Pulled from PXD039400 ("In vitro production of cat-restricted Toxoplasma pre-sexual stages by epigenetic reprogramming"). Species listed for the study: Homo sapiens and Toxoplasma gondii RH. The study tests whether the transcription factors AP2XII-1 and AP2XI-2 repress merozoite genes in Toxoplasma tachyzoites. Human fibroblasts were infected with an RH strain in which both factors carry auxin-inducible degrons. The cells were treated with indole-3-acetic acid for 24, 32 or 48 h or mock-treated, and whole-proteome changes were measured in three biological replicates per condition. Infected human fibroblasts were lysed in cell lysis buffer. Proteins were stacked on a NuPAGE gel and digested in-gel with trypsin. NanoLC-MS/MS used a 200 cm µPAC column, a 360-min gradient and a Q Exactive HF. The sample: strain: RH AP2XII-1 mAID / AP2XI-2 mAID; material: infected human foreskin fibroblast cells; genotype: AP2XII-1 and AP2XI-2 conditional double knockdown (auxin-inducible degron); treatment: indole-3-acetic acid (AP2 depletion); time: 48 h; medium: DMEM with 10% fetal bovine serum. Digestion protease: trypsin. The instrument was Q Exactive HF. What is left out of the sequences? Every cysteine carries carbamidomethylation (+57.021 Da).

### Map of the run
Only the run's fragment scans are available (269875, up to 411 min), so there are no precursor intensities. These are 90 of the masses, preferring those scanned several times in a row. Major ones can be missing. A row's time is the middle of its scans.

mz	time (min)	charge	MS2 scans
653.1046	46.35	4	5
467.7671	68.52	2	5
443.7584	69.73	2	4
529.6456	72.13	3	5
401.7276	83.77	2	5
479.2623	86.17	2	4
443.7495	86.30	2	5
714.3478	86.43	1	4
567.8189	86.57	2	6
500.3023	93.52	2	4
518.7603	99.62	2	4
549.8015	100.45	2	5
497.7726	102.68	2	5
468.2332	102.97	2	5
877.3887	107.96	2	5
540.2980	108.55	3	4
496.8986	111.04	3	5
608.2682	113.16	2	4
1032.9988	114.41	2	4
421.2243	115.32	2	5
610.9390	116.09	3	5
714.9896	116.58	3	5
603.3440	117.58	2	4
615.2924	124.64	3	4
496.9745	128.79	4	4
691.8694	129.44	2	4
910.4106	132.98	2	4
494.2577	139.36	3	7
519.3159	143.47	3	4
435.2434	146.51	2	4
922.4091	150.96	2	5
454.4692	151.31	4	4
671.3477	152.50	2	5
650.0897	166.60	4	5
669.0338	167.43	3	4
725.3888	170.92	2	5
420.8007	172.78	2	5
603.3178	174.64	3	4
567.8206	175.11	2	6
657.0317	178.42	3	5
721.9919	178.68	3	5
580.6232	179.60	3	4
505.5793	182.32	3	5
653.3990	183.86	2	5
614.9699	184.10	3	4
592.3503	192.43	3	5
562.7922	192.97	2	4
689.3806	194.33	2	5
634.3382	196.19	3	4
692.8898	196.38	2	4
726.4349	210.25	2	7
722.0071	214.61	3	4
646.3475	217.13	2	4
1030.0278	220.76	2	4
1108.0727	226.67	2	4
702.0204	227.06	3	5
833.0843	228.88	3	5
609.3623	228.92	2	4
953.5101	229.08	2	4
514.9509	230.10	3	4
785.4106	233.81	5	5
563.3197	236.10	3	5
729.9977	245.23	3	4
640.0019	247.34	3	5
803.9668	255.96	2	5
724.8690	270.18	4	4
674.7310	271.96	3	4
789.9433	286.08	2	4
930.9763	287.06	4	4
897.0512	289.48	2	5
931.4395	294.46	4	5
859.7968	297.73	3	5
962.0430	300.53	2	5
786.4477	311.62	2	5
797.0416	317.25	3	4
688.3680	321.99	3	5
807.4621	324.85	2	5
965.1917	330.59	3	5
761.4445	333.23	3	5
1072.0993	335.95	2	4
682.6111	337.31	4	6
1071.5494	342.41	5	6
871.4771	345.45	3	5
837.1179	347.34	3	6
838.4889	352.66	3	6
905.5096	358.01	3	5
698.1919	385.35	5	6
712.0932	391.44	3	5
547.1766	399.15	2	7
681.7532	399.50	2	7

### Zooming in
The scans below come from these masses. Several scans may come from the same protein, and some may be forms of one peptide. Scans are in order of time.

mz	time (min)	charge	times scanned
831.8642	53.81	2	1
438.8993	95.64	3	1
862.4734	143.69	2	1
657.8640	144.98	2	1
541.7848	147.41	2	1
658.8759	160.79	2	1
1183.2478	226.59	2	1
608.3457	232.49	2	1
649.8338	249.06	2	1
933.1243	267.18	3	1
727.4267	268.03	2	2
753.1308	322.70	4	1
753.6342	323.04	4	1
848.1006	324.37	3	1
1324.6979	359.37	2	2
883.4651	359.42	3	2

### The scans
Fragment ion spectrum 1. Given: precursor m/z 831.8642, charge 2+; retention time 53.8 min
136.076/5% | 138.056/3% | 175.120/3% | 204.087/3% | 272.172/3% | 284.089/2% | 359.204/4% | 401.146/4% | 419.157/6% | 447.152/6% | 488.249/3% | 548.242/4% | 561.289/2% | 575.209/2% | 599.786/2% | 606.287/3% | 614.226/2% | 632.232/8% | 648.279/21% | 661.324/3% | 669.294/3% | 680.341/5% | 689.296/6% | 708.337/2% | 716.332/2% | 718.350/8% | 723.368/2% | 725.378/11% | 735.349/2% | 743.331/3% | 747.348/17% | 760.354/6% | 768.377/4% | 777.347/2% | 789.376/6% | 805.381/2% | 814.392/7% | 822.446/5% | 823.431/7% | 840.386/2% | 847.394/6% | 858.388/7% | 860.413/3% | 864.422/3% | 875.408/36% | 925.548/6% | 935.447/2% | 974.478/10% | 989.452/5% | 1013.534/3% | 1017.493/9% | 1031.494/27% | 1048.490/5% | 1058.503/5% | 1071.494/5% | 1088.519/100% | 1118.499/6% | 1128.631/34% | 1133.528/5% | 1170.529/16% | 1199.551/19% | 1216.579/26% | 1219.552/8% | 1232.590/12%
Leading candidate: EENATEEAEEADGLR, 0.90
From: Uncharacterized protein (BN1205_096290, A0A0F7VBW3, Toxoplasma gondii)
Ion assignments: 1219.552: y11, 789.376: y7, 1118.499: y10, 989.452: y9, 860.413: y8, 175.120: y1

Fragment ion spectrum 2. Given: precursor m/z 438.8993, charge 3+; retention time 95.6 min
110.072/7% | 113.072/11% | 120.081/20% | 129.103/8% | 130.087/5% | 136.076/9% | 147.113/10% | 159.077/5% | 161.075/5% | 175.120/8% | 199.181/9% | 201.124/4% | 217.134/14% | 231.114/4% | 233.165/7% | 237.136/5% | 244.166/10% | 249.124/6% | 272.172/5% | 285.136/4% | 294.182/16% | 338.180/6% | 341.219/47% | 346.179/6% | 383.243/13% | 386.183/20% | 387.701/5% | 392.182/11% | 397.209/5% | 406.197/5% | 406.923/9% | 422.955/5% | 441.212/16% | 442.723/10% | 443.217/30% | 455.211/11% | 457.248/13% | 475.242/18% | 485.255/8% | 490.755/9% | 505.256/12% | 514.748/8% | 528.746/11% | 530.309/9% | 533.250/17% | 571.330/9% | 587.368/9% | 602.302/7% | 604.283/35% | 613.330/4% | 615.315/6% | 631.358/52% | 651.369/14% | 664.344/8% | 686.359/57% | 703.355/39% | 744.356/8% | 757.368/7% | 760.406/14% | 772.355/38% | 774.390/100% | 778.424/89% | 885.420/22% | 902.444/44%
Leading candidate: GELLQAVEHYR, 0.99
From: Probable UDP-N-acetylglucosamine--peptide N-acetylglucosaminyltransferase SPINDLY (BN1205_020750, B6KDM8, Toxoplasma gondii)
Ion assignments: 774.390: y6, 902.444: y7, 703.355: y5, 604.283: y4, 443.217: y7-NH3++, 885.420: y7-NH3, 475.242: y3, 442.723: y7-H2O++, 136.076: immonium Y, 175.120: y1, 757.368: y6-NH3, 110.072: immonium H, 338.180: y2, 387.701: y6++, 159.077: a2

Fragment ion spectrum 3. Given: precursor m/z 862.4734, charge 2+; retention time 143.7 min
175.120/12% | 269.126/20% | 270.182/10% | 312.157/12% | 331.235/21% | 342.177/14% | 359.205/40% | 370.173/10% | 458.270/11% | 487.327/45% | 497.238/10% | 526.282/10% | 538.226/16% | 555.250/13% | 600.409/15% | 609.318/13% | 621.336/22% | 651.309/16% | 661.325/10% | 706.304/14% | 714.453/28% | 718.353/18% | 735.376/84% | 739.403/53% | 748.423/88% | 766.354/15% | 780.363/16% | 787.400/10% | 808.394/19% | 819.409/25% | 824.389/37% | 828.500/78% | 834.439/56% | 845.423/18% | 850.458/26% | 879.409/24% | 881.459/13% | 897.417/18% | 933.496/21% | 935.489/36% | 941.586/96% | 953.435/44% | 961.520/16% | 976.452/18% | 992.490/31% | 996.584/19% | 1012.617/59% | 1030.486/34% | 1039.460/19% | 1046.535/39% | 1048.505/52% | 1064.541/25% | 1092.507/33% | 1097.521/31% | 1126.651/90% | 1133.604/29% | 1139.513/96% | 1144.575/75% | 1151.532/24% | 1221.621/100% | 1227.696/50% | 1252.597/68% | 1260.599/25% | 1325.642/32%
Leading candidate: LDPGNTNALNNIGVALK, 0.99
From: a variant or close relative of Probable UDP-N-acetylglucosamine--peptide N-acetylglucosaminyltransferase SPINDLY (BN1205_020750, B6KDM8, Toxoplasma gondii)
Ion assignments: 941.586: y9, 1126.651: y11, 748.423: y15++, 828.500: y8, 1012.617: y10, 739.403: y15-H2O++, 1227.696: y12, 487.327: y5, 992.490: b10-H2O, 714.453: y7, 331.235: y3, 269.126: int PGN, 600.409: y6, 342.177: int LNN, 370.173: int PGNT, 270.182: int IGV, 497.238: b5

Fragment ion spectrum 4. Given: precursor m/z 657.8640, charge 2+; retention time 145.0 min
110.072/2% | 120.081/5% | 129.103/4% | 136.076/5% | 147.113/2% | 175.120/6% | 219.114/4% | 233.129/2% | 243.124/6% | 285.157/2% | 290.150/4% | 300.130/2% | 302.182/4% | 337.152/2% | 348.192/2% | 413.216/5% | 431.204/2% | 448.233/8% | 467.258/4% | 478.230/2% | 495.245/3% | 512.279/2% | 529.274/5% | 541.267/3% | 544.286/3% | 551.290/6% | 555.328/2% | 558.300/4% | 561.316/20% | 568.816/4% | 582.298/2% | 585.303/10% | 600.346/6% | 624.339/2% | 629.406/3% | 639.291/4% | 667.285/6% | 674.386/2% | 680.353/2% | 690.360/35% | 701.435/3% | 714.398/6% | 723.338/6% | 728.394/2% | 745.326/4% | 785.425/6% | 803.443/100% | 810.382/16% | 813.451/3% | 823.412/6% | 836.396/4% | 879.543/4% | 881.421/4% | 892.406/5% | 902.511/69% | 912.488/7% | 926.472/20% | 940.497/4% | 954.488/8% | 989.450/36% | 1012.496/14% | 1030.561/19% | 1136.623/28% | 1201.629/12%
Leading candidate: LGNQVIEIWSR, 0.99
From: Probable UDP-N-acetylglucosamine--peptide N-acetylglucosaminyltransferase SPINDLY (BN1205_020750, B6KDM8, Toxoplasma gondii)
Ion assignments: 803.443: y6, 902.511: y7, 690.360: y5, 561.316: y4, 1201.629: y10, 448.233: y3, 785.425: y6-H2O, 175.120: y1, 413.216: b4, 544.286: y4-NH3, 431.204: y3-NH3, 285.157: b3, 300.130: int GNQ, 512.279: b5

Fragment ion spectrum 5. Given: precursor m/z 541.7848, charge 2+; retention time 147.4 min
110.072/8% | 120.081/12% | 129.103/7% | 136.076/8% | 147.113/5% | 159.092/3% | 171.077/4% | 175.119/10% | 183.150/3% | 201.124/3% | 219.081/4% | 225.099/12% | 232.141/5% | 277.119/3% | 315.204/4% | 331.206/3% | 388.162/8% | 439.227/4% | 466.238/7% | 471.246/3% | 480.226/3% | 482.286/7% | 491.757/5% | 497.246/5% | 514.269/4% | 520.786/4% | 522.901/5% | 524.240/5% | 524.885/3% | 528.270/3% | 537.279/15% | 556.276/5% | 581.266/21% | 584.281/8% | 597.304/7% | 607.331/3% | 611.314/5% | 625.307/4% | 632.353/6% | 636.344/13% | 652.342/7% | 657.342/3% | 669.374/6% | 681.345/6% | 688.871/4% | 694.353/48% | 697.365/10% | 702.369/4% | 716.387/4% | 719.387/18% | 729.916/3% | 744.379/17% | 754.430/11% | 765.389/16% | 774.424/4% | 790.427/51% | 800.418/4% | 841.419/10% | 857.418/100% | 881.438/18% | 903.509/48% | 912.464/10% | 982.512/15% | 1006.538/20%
Leading candidate: GLFEVAGSFR, 0.90
From: Uncharacterized protein (BN1205_096290, A0A0F7VBW3, Toxoplasma gondii)
Ion assignments: 765.389: y7, 537.279: y5, 636.344: y6, 120.081: immonium F, 912.464: y8, 175.119: y1, 466.238: y4

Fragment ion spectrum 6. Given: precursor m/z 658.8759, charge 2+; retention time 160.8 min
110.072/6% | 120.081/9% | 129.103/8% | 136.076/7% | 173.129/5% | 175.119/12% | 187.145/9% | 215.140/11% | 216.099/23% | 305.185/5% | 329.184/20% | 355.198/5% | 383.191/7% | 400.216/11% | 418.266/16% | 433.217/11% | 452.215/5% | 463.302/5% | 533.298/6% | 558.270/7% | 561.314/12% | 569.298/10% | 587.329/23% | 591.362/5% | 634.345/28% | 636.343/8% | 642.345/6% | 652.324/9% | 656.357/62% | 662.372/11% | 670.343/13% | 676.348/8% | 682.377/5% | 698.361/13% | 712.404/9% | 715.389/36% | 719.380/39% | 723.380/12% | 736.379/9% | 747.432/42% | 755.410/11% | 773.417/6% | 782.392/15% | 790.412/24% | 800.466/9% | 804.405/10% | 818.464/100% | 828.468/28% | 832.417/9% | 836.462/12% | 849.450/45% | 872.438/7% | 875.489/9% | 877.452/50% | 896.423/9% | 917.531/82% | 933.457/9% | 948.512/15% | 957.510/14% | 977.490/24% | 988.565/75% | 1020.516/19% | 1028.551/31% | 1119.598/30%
Leading candidate: TNLAVALTDLGTK, 0.99
From: Probable UDP-N-acetylglucosamine--peptide N-acetylglucosaminyltransferase SPINDLY (BN1205_020750, B6KDM8, Toxoplasma gondii)
Ion assignments: 818.464: y8, 917.531: y9, 988.565: y10, 747.432: y7, 634.345: y6, 216.099: b2, 329.184: b3, 418.266: y4, 400.216: b4, 800.466: y8-H2O, 129.103: y1-H2O, 383.191: b4-NH3, 533.298: y5, 305.185: y3

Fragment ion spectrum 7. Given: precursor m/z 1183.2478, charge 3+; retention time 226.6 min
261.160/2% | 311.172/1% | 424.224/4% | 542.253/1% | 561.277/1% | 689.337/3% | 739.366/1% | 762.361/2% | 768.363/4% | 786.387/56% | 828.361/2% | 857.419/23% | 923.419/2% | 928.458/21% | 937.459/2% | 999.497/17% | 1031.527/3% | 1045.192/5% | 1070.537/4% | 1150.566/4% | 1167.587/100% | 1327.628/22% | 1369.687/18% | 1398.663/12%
Leading candidate: FIYLSDICSSLHPSTLATAAACPAAAAPGASANNR selected as M+1, 0.45; or FLYLSDICSSLHPSTLATAAACPAAAAPGASANNR selected as M+1, 0.45
Mass alone cannot separate the I and L versions.
From: Putative transmembrane protein (BN1205_061620, V4Z6B3, Toxoplasma gondii)
Ion assignments, assuming the first: 1167.587: y13, 786.387: y8, 857.419: y9, 1327.628: y14, 928.458: y10, 999.497: y11, 1398.663: y15, 1070.537: y12, 1150.566: y13-NH3, 768.363: y8-H2O, 424.224: b3, 689.337: y7, 261.160: b2, 762.361: y17-NH3++, 739.366: b6, 561.277: y5, 311.172: int PAAA

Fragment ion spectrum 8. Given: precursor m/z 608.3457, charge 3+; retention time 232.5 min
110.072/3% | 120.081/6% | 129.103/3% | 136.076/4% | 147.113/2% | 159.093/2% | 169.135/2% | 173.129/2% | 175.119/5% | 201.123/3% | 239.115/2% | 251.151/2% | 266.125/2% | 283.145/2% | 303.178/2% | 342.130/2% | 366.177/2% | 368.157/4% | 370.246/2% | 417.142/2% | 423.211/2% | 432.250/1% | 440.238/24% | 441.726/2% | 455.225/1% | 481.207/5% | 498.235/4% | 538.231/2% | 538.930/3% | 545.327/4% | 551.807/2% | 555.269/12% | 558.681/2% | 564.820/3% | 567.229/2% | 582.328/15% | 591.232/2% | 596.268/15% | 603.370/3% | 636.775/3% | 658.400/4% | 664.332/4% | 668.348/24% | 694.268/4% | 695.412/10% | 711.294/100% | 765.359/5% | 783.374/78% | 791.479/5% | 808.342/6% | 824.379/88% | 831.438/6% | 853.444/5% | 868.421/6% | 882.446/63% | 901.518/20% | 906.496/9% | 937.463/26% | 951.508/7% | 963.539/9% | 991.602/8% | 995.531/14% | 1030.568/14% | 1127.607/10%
Leading candidate: unassigned

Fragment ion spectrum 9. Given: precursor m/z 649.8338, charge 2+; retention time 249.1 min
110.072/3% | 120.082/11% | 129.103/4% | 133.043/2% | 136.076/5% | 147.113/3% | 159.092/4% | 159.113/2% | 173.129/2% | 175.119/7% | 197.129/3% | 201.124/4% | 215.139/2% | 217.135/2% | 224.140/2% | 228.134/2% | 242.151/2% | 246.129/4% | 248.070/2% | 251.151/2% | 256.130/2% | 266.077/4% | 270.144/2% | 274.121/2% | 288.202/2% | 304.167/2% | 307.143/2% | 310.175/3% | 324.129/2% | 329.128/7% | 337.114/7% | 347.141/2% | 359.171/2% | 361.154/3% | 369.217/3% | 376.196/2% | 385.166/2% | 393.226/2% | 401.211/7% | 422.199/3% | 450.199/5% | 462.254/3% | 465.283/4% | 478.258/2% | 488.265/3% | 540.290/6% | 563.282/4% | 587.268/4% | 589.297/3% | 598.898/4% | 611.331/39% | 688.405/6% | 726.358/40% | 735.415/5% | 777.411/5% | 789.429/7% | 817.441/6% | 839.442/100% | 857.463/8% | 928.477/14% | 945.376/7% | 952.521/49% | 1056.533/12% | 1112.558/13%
Leading candidate: VSCILDAFFAR, 0.99
From: Uncharacterized protein (BN1205_096290, A0A0F7VBW3, Toxoplasma gondii)
Ion assignments: 839.442: y7, 952.521: y8, 726.358: y6, 611.331: y5, 1112.558: y9, 120.082: immonium F, 329.128: b3-H2O, 175.119: y1, 540.290: y4, 246.129: int CI-CO, 361.154: int SCI, 347.141: b3, 248.070: int SC, 133.043: immonium C(cam), 159.113: a2, 376.196: y3-NH3, 274.121: int CI, 393.226: y3

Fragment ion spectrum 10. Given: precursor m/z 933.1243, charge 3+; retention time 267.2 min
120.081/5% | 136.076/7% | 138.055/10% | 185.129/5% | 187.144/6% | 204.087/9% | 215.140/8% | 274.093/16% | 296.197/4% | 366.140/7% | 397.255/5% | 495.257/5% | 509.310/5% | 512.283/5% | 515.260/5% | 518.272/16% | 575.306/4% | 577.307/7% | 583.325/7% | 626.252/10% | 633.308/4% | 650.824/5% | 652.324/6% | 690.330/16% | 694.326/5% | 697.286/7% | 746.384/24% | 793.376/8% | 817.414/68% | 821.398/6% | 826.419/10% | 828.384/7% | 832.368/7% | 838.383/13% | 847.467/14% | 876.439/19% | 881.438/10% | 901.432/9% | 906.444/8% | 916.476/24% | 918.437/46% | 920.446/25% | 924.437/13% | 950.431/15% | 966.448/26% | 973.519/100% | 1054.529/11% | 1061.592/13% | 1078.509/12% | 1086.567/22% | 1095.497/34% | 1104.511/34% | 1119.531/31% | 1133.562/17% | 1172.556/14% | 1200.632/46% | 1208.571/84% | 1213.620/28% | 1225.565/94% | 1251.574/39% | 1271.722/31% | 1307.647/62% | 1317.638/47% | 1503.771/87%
Leading candidate: ALIYNPYYSDAYYNLGVAYADLHK, 0.90
From: Probable UDP-N-acetylglucosamine--peptide N-acetylglucosaminyltransferase SPINDLY (BN1205_020750, B6KDM8, Toxoplasma gondii)
Ion assignments: 973.519: y9, 817.414: y7, 1317.638: b23-NH3++, 1200.632: y11, 746.384: y6, 916.476: y8, 583.325: y5, 136.076: immonium Y, 697.286: int PYYSDA, 512.283: y4, 495.257: y4-NH3, 397.255: y3, 185.129: b2

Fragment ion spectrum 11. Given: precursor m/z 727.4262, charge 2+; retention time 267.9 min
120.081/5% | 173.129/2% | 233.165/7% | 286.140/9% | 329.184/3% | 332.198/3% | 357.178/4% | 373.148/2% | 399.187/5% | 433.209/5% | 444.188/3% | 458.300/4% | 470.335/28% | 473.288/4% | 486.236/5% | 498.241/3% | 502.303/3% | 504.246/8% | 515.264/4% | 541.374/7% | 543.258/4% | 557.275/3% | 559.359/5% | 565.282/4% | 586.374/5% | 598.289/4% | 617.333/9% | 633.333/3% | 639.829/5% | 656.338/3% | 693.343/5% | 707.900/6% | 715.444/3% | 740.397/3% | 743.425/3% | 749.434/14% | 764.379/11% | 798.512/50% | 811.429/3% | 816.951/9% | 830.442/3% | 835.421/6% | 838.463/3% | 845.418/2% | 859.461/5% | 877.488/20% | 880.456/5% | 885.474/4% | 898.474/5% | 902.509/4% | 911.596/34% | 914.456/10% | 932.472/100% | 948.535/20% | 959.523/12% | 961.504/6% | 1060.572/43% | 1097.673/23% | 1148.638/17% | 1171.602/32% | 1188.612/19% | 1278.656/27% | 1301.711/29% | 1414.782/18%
Leading candidate: VADAWIASVAPLLK, 0.90
From: Putative transmembrane protein (BN1205_061620, V4Z6B3, Toxoplasma gondii)
Ion assignments: 798.512: y8, 911.596: y9, 470.335: y4, 1097.673: y10, 286.140: b3, 541.374: y5, 486.236: int DAWI, 543.258: b5, 357.178: b4, 515.264: a5, 444.188: int ADAW, 656.338: b6, 373.148: int DAW
Probable second peptide in the scan: QVTITGSAASISLAQYLINAR, charge 3, m/z 726.40; its peaks: 329.184: b3, 749.434: y6, 877.488: y7, 1148.638: y10

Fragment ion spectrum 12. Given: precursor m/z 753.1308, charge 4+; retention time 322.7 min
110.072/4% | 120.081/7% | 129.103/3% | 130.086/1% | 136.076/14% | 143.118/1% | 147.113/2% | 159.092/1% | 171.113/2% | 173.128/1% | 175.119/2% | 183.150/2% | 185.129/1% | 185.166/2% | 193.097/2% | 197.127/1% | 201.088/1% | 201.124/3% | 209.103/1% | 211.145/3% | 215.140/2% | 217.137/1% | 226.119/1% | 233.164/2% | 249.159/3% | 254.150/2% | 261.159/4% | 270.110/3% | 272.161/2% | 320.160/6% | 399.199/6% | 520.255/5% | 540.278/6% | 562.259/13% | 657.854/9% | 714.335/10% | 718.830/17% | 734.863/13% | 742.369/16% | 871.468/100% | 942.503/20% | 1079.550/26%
Leading candidate: VGYIGPDFFTHSVSYFIHAPLVYHDK, 0.90
From: Probable UDP-N-acetylglucosamine--peptide N-acetylglucosaminyltransferase SPINDLY (BN1205_020750, B6KDM8, Toxoplasma gondii)
Ion assignments: 871.468: y7, 1079.550: y9, 942.503: y8, 136.076: immonium Y, 562.259: y4, 120.081: immonium F, 320.160: b3, 540.278: y9++, 399.199: y3, 110.072: immonium H, 261.159: int FI, 270.110: int GPD, 129.103: a2, 211.145: int PL, 183.150: int PL-CO, 233.164: int FI-CO, 147.113: y1, 171.113: int IG, 209.103: int HA, 143.118: int IG-CO, 130.086: y1-NH3

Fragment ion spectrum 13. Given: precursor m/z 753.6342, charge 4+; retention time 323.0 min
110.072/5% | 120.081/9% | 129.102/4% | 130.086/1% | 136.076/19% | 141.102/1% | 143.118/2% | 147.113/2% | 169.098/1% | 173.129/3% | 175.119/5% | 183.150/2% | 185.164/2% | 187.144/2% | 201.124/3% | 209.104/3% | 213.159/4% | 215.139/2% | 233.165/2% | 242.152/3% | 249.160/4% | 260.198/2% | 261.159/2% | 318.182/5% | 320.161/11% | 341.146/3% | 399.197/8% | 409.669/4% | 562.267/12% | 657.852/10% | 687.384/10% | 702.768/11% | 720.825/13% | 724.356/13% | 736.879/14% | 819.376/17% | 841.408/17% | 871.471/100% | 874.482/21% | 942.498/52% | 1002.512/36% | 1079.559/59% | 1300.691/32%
Leading candidate: VGYIGPDFFTHSVSYFIHAPLVYHDK selected as M+2, 0.90
From: Probable UDP-N-acetylglucosamine--peptide N-acetylglucosaminyltransferase SPINDLY (BN1205_020750, B6KDM8, Toxoplasma gondii)
Ion assignments: 871.471: y7, 1079.559: y9, 942.498: y8, 136.076: immonium Y, 562.267: y4, 320.161: b3, 120.081: immonium F, 399.197: y3, 110.072: immonium H, 213.159: int LV, 129.102: a2, 209.104: int HA, 261.159: int FI, 147.113: y1, 233.165: int FI-CO, 185.164: int LV-CO, 169.098: int AP, 130.086: y1-NH3, 141.102: int AP-CO

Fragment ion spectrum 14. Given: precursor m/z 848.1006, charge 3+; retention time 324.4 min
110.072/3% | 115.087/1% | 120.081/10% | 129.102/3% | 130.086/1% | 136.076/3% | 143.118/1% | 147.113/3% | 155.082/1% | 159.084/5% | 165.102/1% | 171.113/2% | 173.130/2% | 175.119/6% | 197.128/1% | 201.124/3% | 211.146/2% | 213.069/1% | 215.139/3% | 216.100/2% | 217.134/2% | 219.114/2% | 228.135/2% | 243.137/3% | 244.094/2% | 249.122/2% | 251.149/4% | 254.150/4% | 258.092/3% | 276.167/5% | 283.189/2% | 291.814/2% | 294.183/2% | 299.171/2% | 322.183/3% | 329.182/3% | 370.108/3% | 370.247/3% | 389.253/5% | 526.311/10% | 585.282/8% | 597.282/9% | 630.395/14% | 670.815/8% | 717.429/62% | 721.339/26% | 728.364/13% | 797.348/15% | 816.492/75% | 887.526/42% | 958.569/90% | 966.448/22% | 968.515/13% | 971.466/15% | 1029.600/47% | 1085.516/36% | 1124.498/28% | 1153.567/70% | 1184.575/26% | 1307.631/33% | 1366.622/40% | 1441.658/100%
Leading candidate: SSPESTHAPETLEFAAAVSQLLTR, 0.99
From: Uncharacterized protein (BN1205_096290, A0A0F7VBW3, Toxoplasma gondii)
Ion assignments: 958.569: y9, 816.492: y7, 717.429: y6, 1029.600: y10, 887.526: y8, 1366.622: b13, 1124.498: b11, 1184.575: b23++, 797.348: b8, 630.395: y5, 968.515: y18-H2O++, 120.081: immonium F, 175.119: y1, 389.253: y3, 276.167: y2, 110.072: immonium H, 215.139: int TL, 329.182: int SQL, 216.100: int SQ, 171.113: int AV, 219.114: int FA, 197.128: int TL-H2O, 143.118: int AV-CO

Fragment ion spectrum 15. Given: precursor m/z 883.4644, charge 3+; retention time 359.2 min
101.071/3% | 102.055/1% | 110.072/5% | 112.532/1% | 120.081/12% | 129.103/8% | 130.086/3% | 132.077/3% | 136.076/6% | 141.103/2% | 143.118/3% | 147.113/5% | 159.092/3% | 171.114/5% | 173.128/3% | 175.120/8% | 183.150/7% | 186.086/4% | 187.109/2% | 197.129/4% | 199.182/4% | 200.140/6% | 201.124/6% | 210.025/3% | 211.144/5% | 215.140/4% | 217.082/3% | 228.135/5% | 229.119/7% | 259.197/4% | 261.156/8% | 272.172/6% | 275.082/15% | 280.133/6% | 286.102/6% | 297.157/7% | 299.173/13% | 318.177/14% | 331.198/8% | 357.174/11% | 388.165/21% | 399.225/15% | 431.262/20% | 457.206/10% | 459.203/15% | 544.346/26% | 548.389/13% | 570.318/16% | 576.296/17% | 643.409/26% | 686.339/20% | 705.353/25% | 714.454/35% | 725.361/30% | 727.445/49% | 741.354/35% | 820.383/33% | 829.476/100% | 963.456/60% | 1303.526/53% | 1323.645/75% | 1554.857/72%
Leading candidate: LGQLGSTLQAFSDTSEALDAVILGNK, 0.90
From: Putative transmembrane protein (BN1205_061620, V4Z6B3, Toxoplasma gondii)
Ion assignments: 829.476: y8, 714.454: y7, 544.346: y5, 643.409: y6, 431.262: y4, 399.225: int LDAV, 318.177: y3, 299.173: b3, 120.081: immonium F, 129.103: y1-H2O, 261.156: y2, 171.114: b2, 147.113: y1, 130.086: y1-NH3, 101.071: immonium Q, 143.118: a2, 102.055: immonium E

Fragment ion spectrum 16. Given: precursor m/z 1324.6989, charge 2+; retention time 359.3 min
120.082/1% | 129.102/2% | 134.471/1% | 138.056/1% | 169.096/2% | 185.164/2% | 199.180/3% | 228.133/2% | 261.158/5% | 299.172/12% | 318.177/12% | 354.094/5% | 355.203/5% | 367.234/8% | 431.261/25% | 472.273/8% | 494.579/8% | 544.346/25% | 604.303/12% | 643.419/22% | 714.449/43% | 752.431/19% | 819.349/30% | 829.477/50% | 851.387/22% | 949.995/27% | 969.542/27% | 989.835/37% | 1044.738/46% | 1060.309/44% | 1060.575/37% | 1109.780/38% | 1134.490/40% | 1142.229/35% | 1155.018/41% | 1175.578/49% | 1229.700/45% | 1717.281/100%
The same neutral mass as scan 15, at another charge and at about the same time. Shared peaks include scan 15's b3, y2, y3, y4, y5, y6, y7 and y8.
Leading candidate: LGQLGSTLQAFSDTSEALDAVILGNK, 0.90
From: Putative transmembrane protein (BN1205_061620, V4Z6B3, Toxoplasma gondii)
Ion assignments: 829.477: y8, 714.449: y7, 969.542: b10, 544.346: y5, 431.261: y4, 643.419: y6, 752.431: b8-H2O, 299.172: b3, 318.177: y3, 261.158: y2, 129.102: y1-H2O, 120.082: immonium F

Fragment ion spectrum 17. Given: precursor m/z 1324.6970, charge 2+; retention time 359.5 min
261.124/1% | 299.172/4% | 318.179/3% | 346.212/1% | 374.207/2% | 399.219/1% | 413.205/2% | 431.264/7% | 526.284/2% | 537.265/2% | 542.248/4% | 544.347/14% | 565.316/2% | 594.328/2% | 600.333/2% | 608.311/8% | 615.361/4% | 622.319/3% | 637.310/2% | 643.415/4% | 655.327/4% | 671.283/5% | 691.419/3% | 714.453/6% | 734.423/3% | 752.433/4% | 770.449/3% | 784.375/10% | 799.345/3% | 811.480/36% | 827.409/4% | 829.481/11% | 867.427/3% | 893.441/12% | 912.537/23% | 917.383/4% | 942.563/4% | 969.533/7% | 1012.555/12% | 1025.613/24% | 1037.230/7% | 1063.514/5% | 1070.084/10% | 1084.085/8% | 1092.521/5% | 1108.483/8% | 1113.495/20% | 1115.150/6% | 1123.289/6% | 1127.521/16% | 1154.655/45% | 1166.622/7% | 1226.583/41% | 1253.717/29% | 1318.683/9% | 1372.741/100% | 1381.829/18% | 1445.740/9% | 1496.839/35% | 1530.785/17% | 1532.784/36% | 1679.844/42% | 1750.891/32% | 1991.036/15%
The same precursor as scan 16 and at about the same time. Recurring here: that scan's b3, b10, y3, y4, y5, y6, y7 and y8.
Leading candidate: LGQLGSTLQAFSDTSEALDAVILGNK, 0.99
From: Putative transmembrane protein (BN1205_061620, V4Z6B3, Toxoplasma gondii)
Ion assignments: 1679.844: y16, 1532.784: y15, 1750.891: y17, 544.347: y5, 829.481: y8, 1445.740: y14, 969.533: b10, 431.264: y4, 714.453: y7, 643.415: y6, 942.563: y9, 299.172: b3, 752.433: b8-H2O, 770.449: b8, 867.427: y17-NH3++, 318.179: y3

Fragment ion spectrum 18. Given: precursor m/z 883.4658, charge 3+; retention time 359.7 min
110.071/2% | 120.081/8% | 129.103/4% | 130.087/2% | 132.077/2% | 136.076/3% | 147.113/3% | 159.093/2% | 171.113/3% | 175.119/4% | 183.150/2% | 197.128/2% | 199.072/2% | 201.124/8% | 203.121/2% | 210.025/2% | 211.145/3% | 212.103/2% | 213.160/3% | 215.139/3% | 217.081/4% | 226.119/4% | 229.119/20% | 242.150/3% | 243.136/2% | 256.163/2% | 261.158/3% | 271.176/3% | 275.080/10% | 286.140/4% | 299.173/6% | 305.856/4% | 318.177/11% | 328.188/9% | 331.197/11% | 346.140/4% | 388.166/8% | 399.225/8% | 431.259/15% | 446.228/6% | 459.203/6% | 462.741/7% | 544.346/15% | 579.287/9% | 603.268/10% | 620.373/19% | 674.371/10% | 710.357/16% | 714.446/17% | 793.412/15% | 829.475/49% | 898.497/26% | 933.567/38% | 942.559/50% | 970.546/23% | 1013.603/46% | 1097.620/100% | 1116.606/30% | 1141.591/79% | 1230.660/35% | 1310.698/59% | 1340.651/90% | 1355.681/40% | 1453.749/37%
Same neutral mass as scan 17, at another charge and at about the same time. Recurring here: scan 17's b3, y3, y4, y5, y7, y8 and y9.
Leading candidate: LGQLGSTLQAFSDTSEALDAVILGNK, 0.99
From: Putative transmembrane protein (BN1205_061620, V4Z6B3, Toxoplasma gondii)
Ion assignments: 942.559: y9, 829.475: y8, 1013.603: y10, 1116.606: b11, 898.497: b9, 714.446: y7, 544.346: y5, 431.259: y4, 318.177: y3, 399.225: int LDAV, 120.081: immonium F, 299.173: b3, 286.140: int DAV, 129.103: y1-H2O, 147.113: y1, 261.158: y2, 171.113: b2, 271.176: a3, 130.087: y1-NH3

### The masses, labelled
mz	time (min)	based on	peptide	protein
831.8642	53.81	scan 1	EENATEEAEEADGLR	Uncharacterized protein (A0A0F7VBW3)
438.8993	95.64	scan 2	GELLQAVEHYR	Probable UDP-N-acetylglucosamine--peptide N-acetylglucosaminyltransferase SPINDLY (B6KDM8)
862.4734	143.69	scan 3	LDPGNTNALNNIGVALK	a variant or close relative of Probable UDP-N-acetylglucosamine--peptide N-acetylglucosaminyltransferase SPINDLY (B6KDM8)
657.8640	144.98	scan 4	LGNQVIEIWSR	Probable UDP-N-acetylglucosamine--peptide N-acetylglucosaminyltransferase SPINDLY (B6KDM8)
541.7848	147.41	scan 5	GLFEVAGSFR	Uncharacterized protein (A0A0F7VBW3)
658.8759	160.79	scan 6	TNLAVALTDLGTK	Probable UDP-N-acetylglucosamine--peptide N-acetylglucosaminyltransferase SPINDLY (B6KDM8)
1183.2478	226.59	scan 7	FIYLSDICSSLHPSTLATAAACPAAAAPGASANNR selected as M+1 (I or L uncertain)	Putative transmembrane protein (V4Z6B3)
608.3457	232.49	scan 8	unknown	-
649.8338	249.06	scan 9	VSCILDAFFAR	Uncharacterized protein (A0A0F7VBW3)
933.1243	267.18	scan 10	ALIYNPYYSDAYYNLGVAYADLHK	Probable UDP-N-acetylglucosamine--peptide N-acetylglucosaminyltransferase SPINDLY (B6KDM8)
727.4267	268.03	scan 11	VADAWIASVAPLLK	Putative transmembrane protein (V4Z6B3)
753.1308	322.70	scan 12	VGYIGPDFFTHSVSYFIHAPLVYHDK	Probable UDP-N-acetylglucosamine--peptide N-acetylglucosaminyltransferase SPINDLY (B6KDM8)
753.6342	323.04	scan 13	VGYIGPDFFTHSVSYFIHAPLVYHDK selected as M+2	Probable UDP-N-acetylglucosamine--peptide N-acetylglucosaminyltransferase SPINDLY (B6KDM8)
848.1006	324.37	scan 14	SSPESTHAPETLEFAAAVSQLLTR	Uncharacterized protein (A0A0F7VBW3)
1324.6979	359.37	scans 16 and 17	LGQLGSTLQAFSDTSEALDAVILGNK	Putative transmembrane protein (V4Z6B3)
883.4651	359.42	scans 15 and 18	LGQLGSTLQAFSDTSEALDAVILGNK	Putative transmembrane protein (V4Z6B3)

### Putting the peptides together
- Scans 1, 5, 9 and 14: 4 peptides of Uncharacterized protein (BN1205_096290, A0A0F7VBW3, Toxoplasma gondii). These scans cover residues 488-502, 660-683, 1202-1211 and 1274-1284 of its 2279 residues.
- Scans 2, 3, 4, 6, 10, 12 and 13: 6 peptides of Probable UDP-N-acetylglucosamine--peptide N-acetylglucosaminyltransferase SPINDLY (BN1205_020750, B6KDM8, Toxoplasma gondii) or of its close relatives.
- Scans 7, 11, 15, 16, 17 and 18: 3 peptides of Putative transmembrane protein (BN1205_061620, V4Z6B3, Toxoplasma gondii). These scans cover residues 144-157, 272-297 and 312-346 of its 462 residues.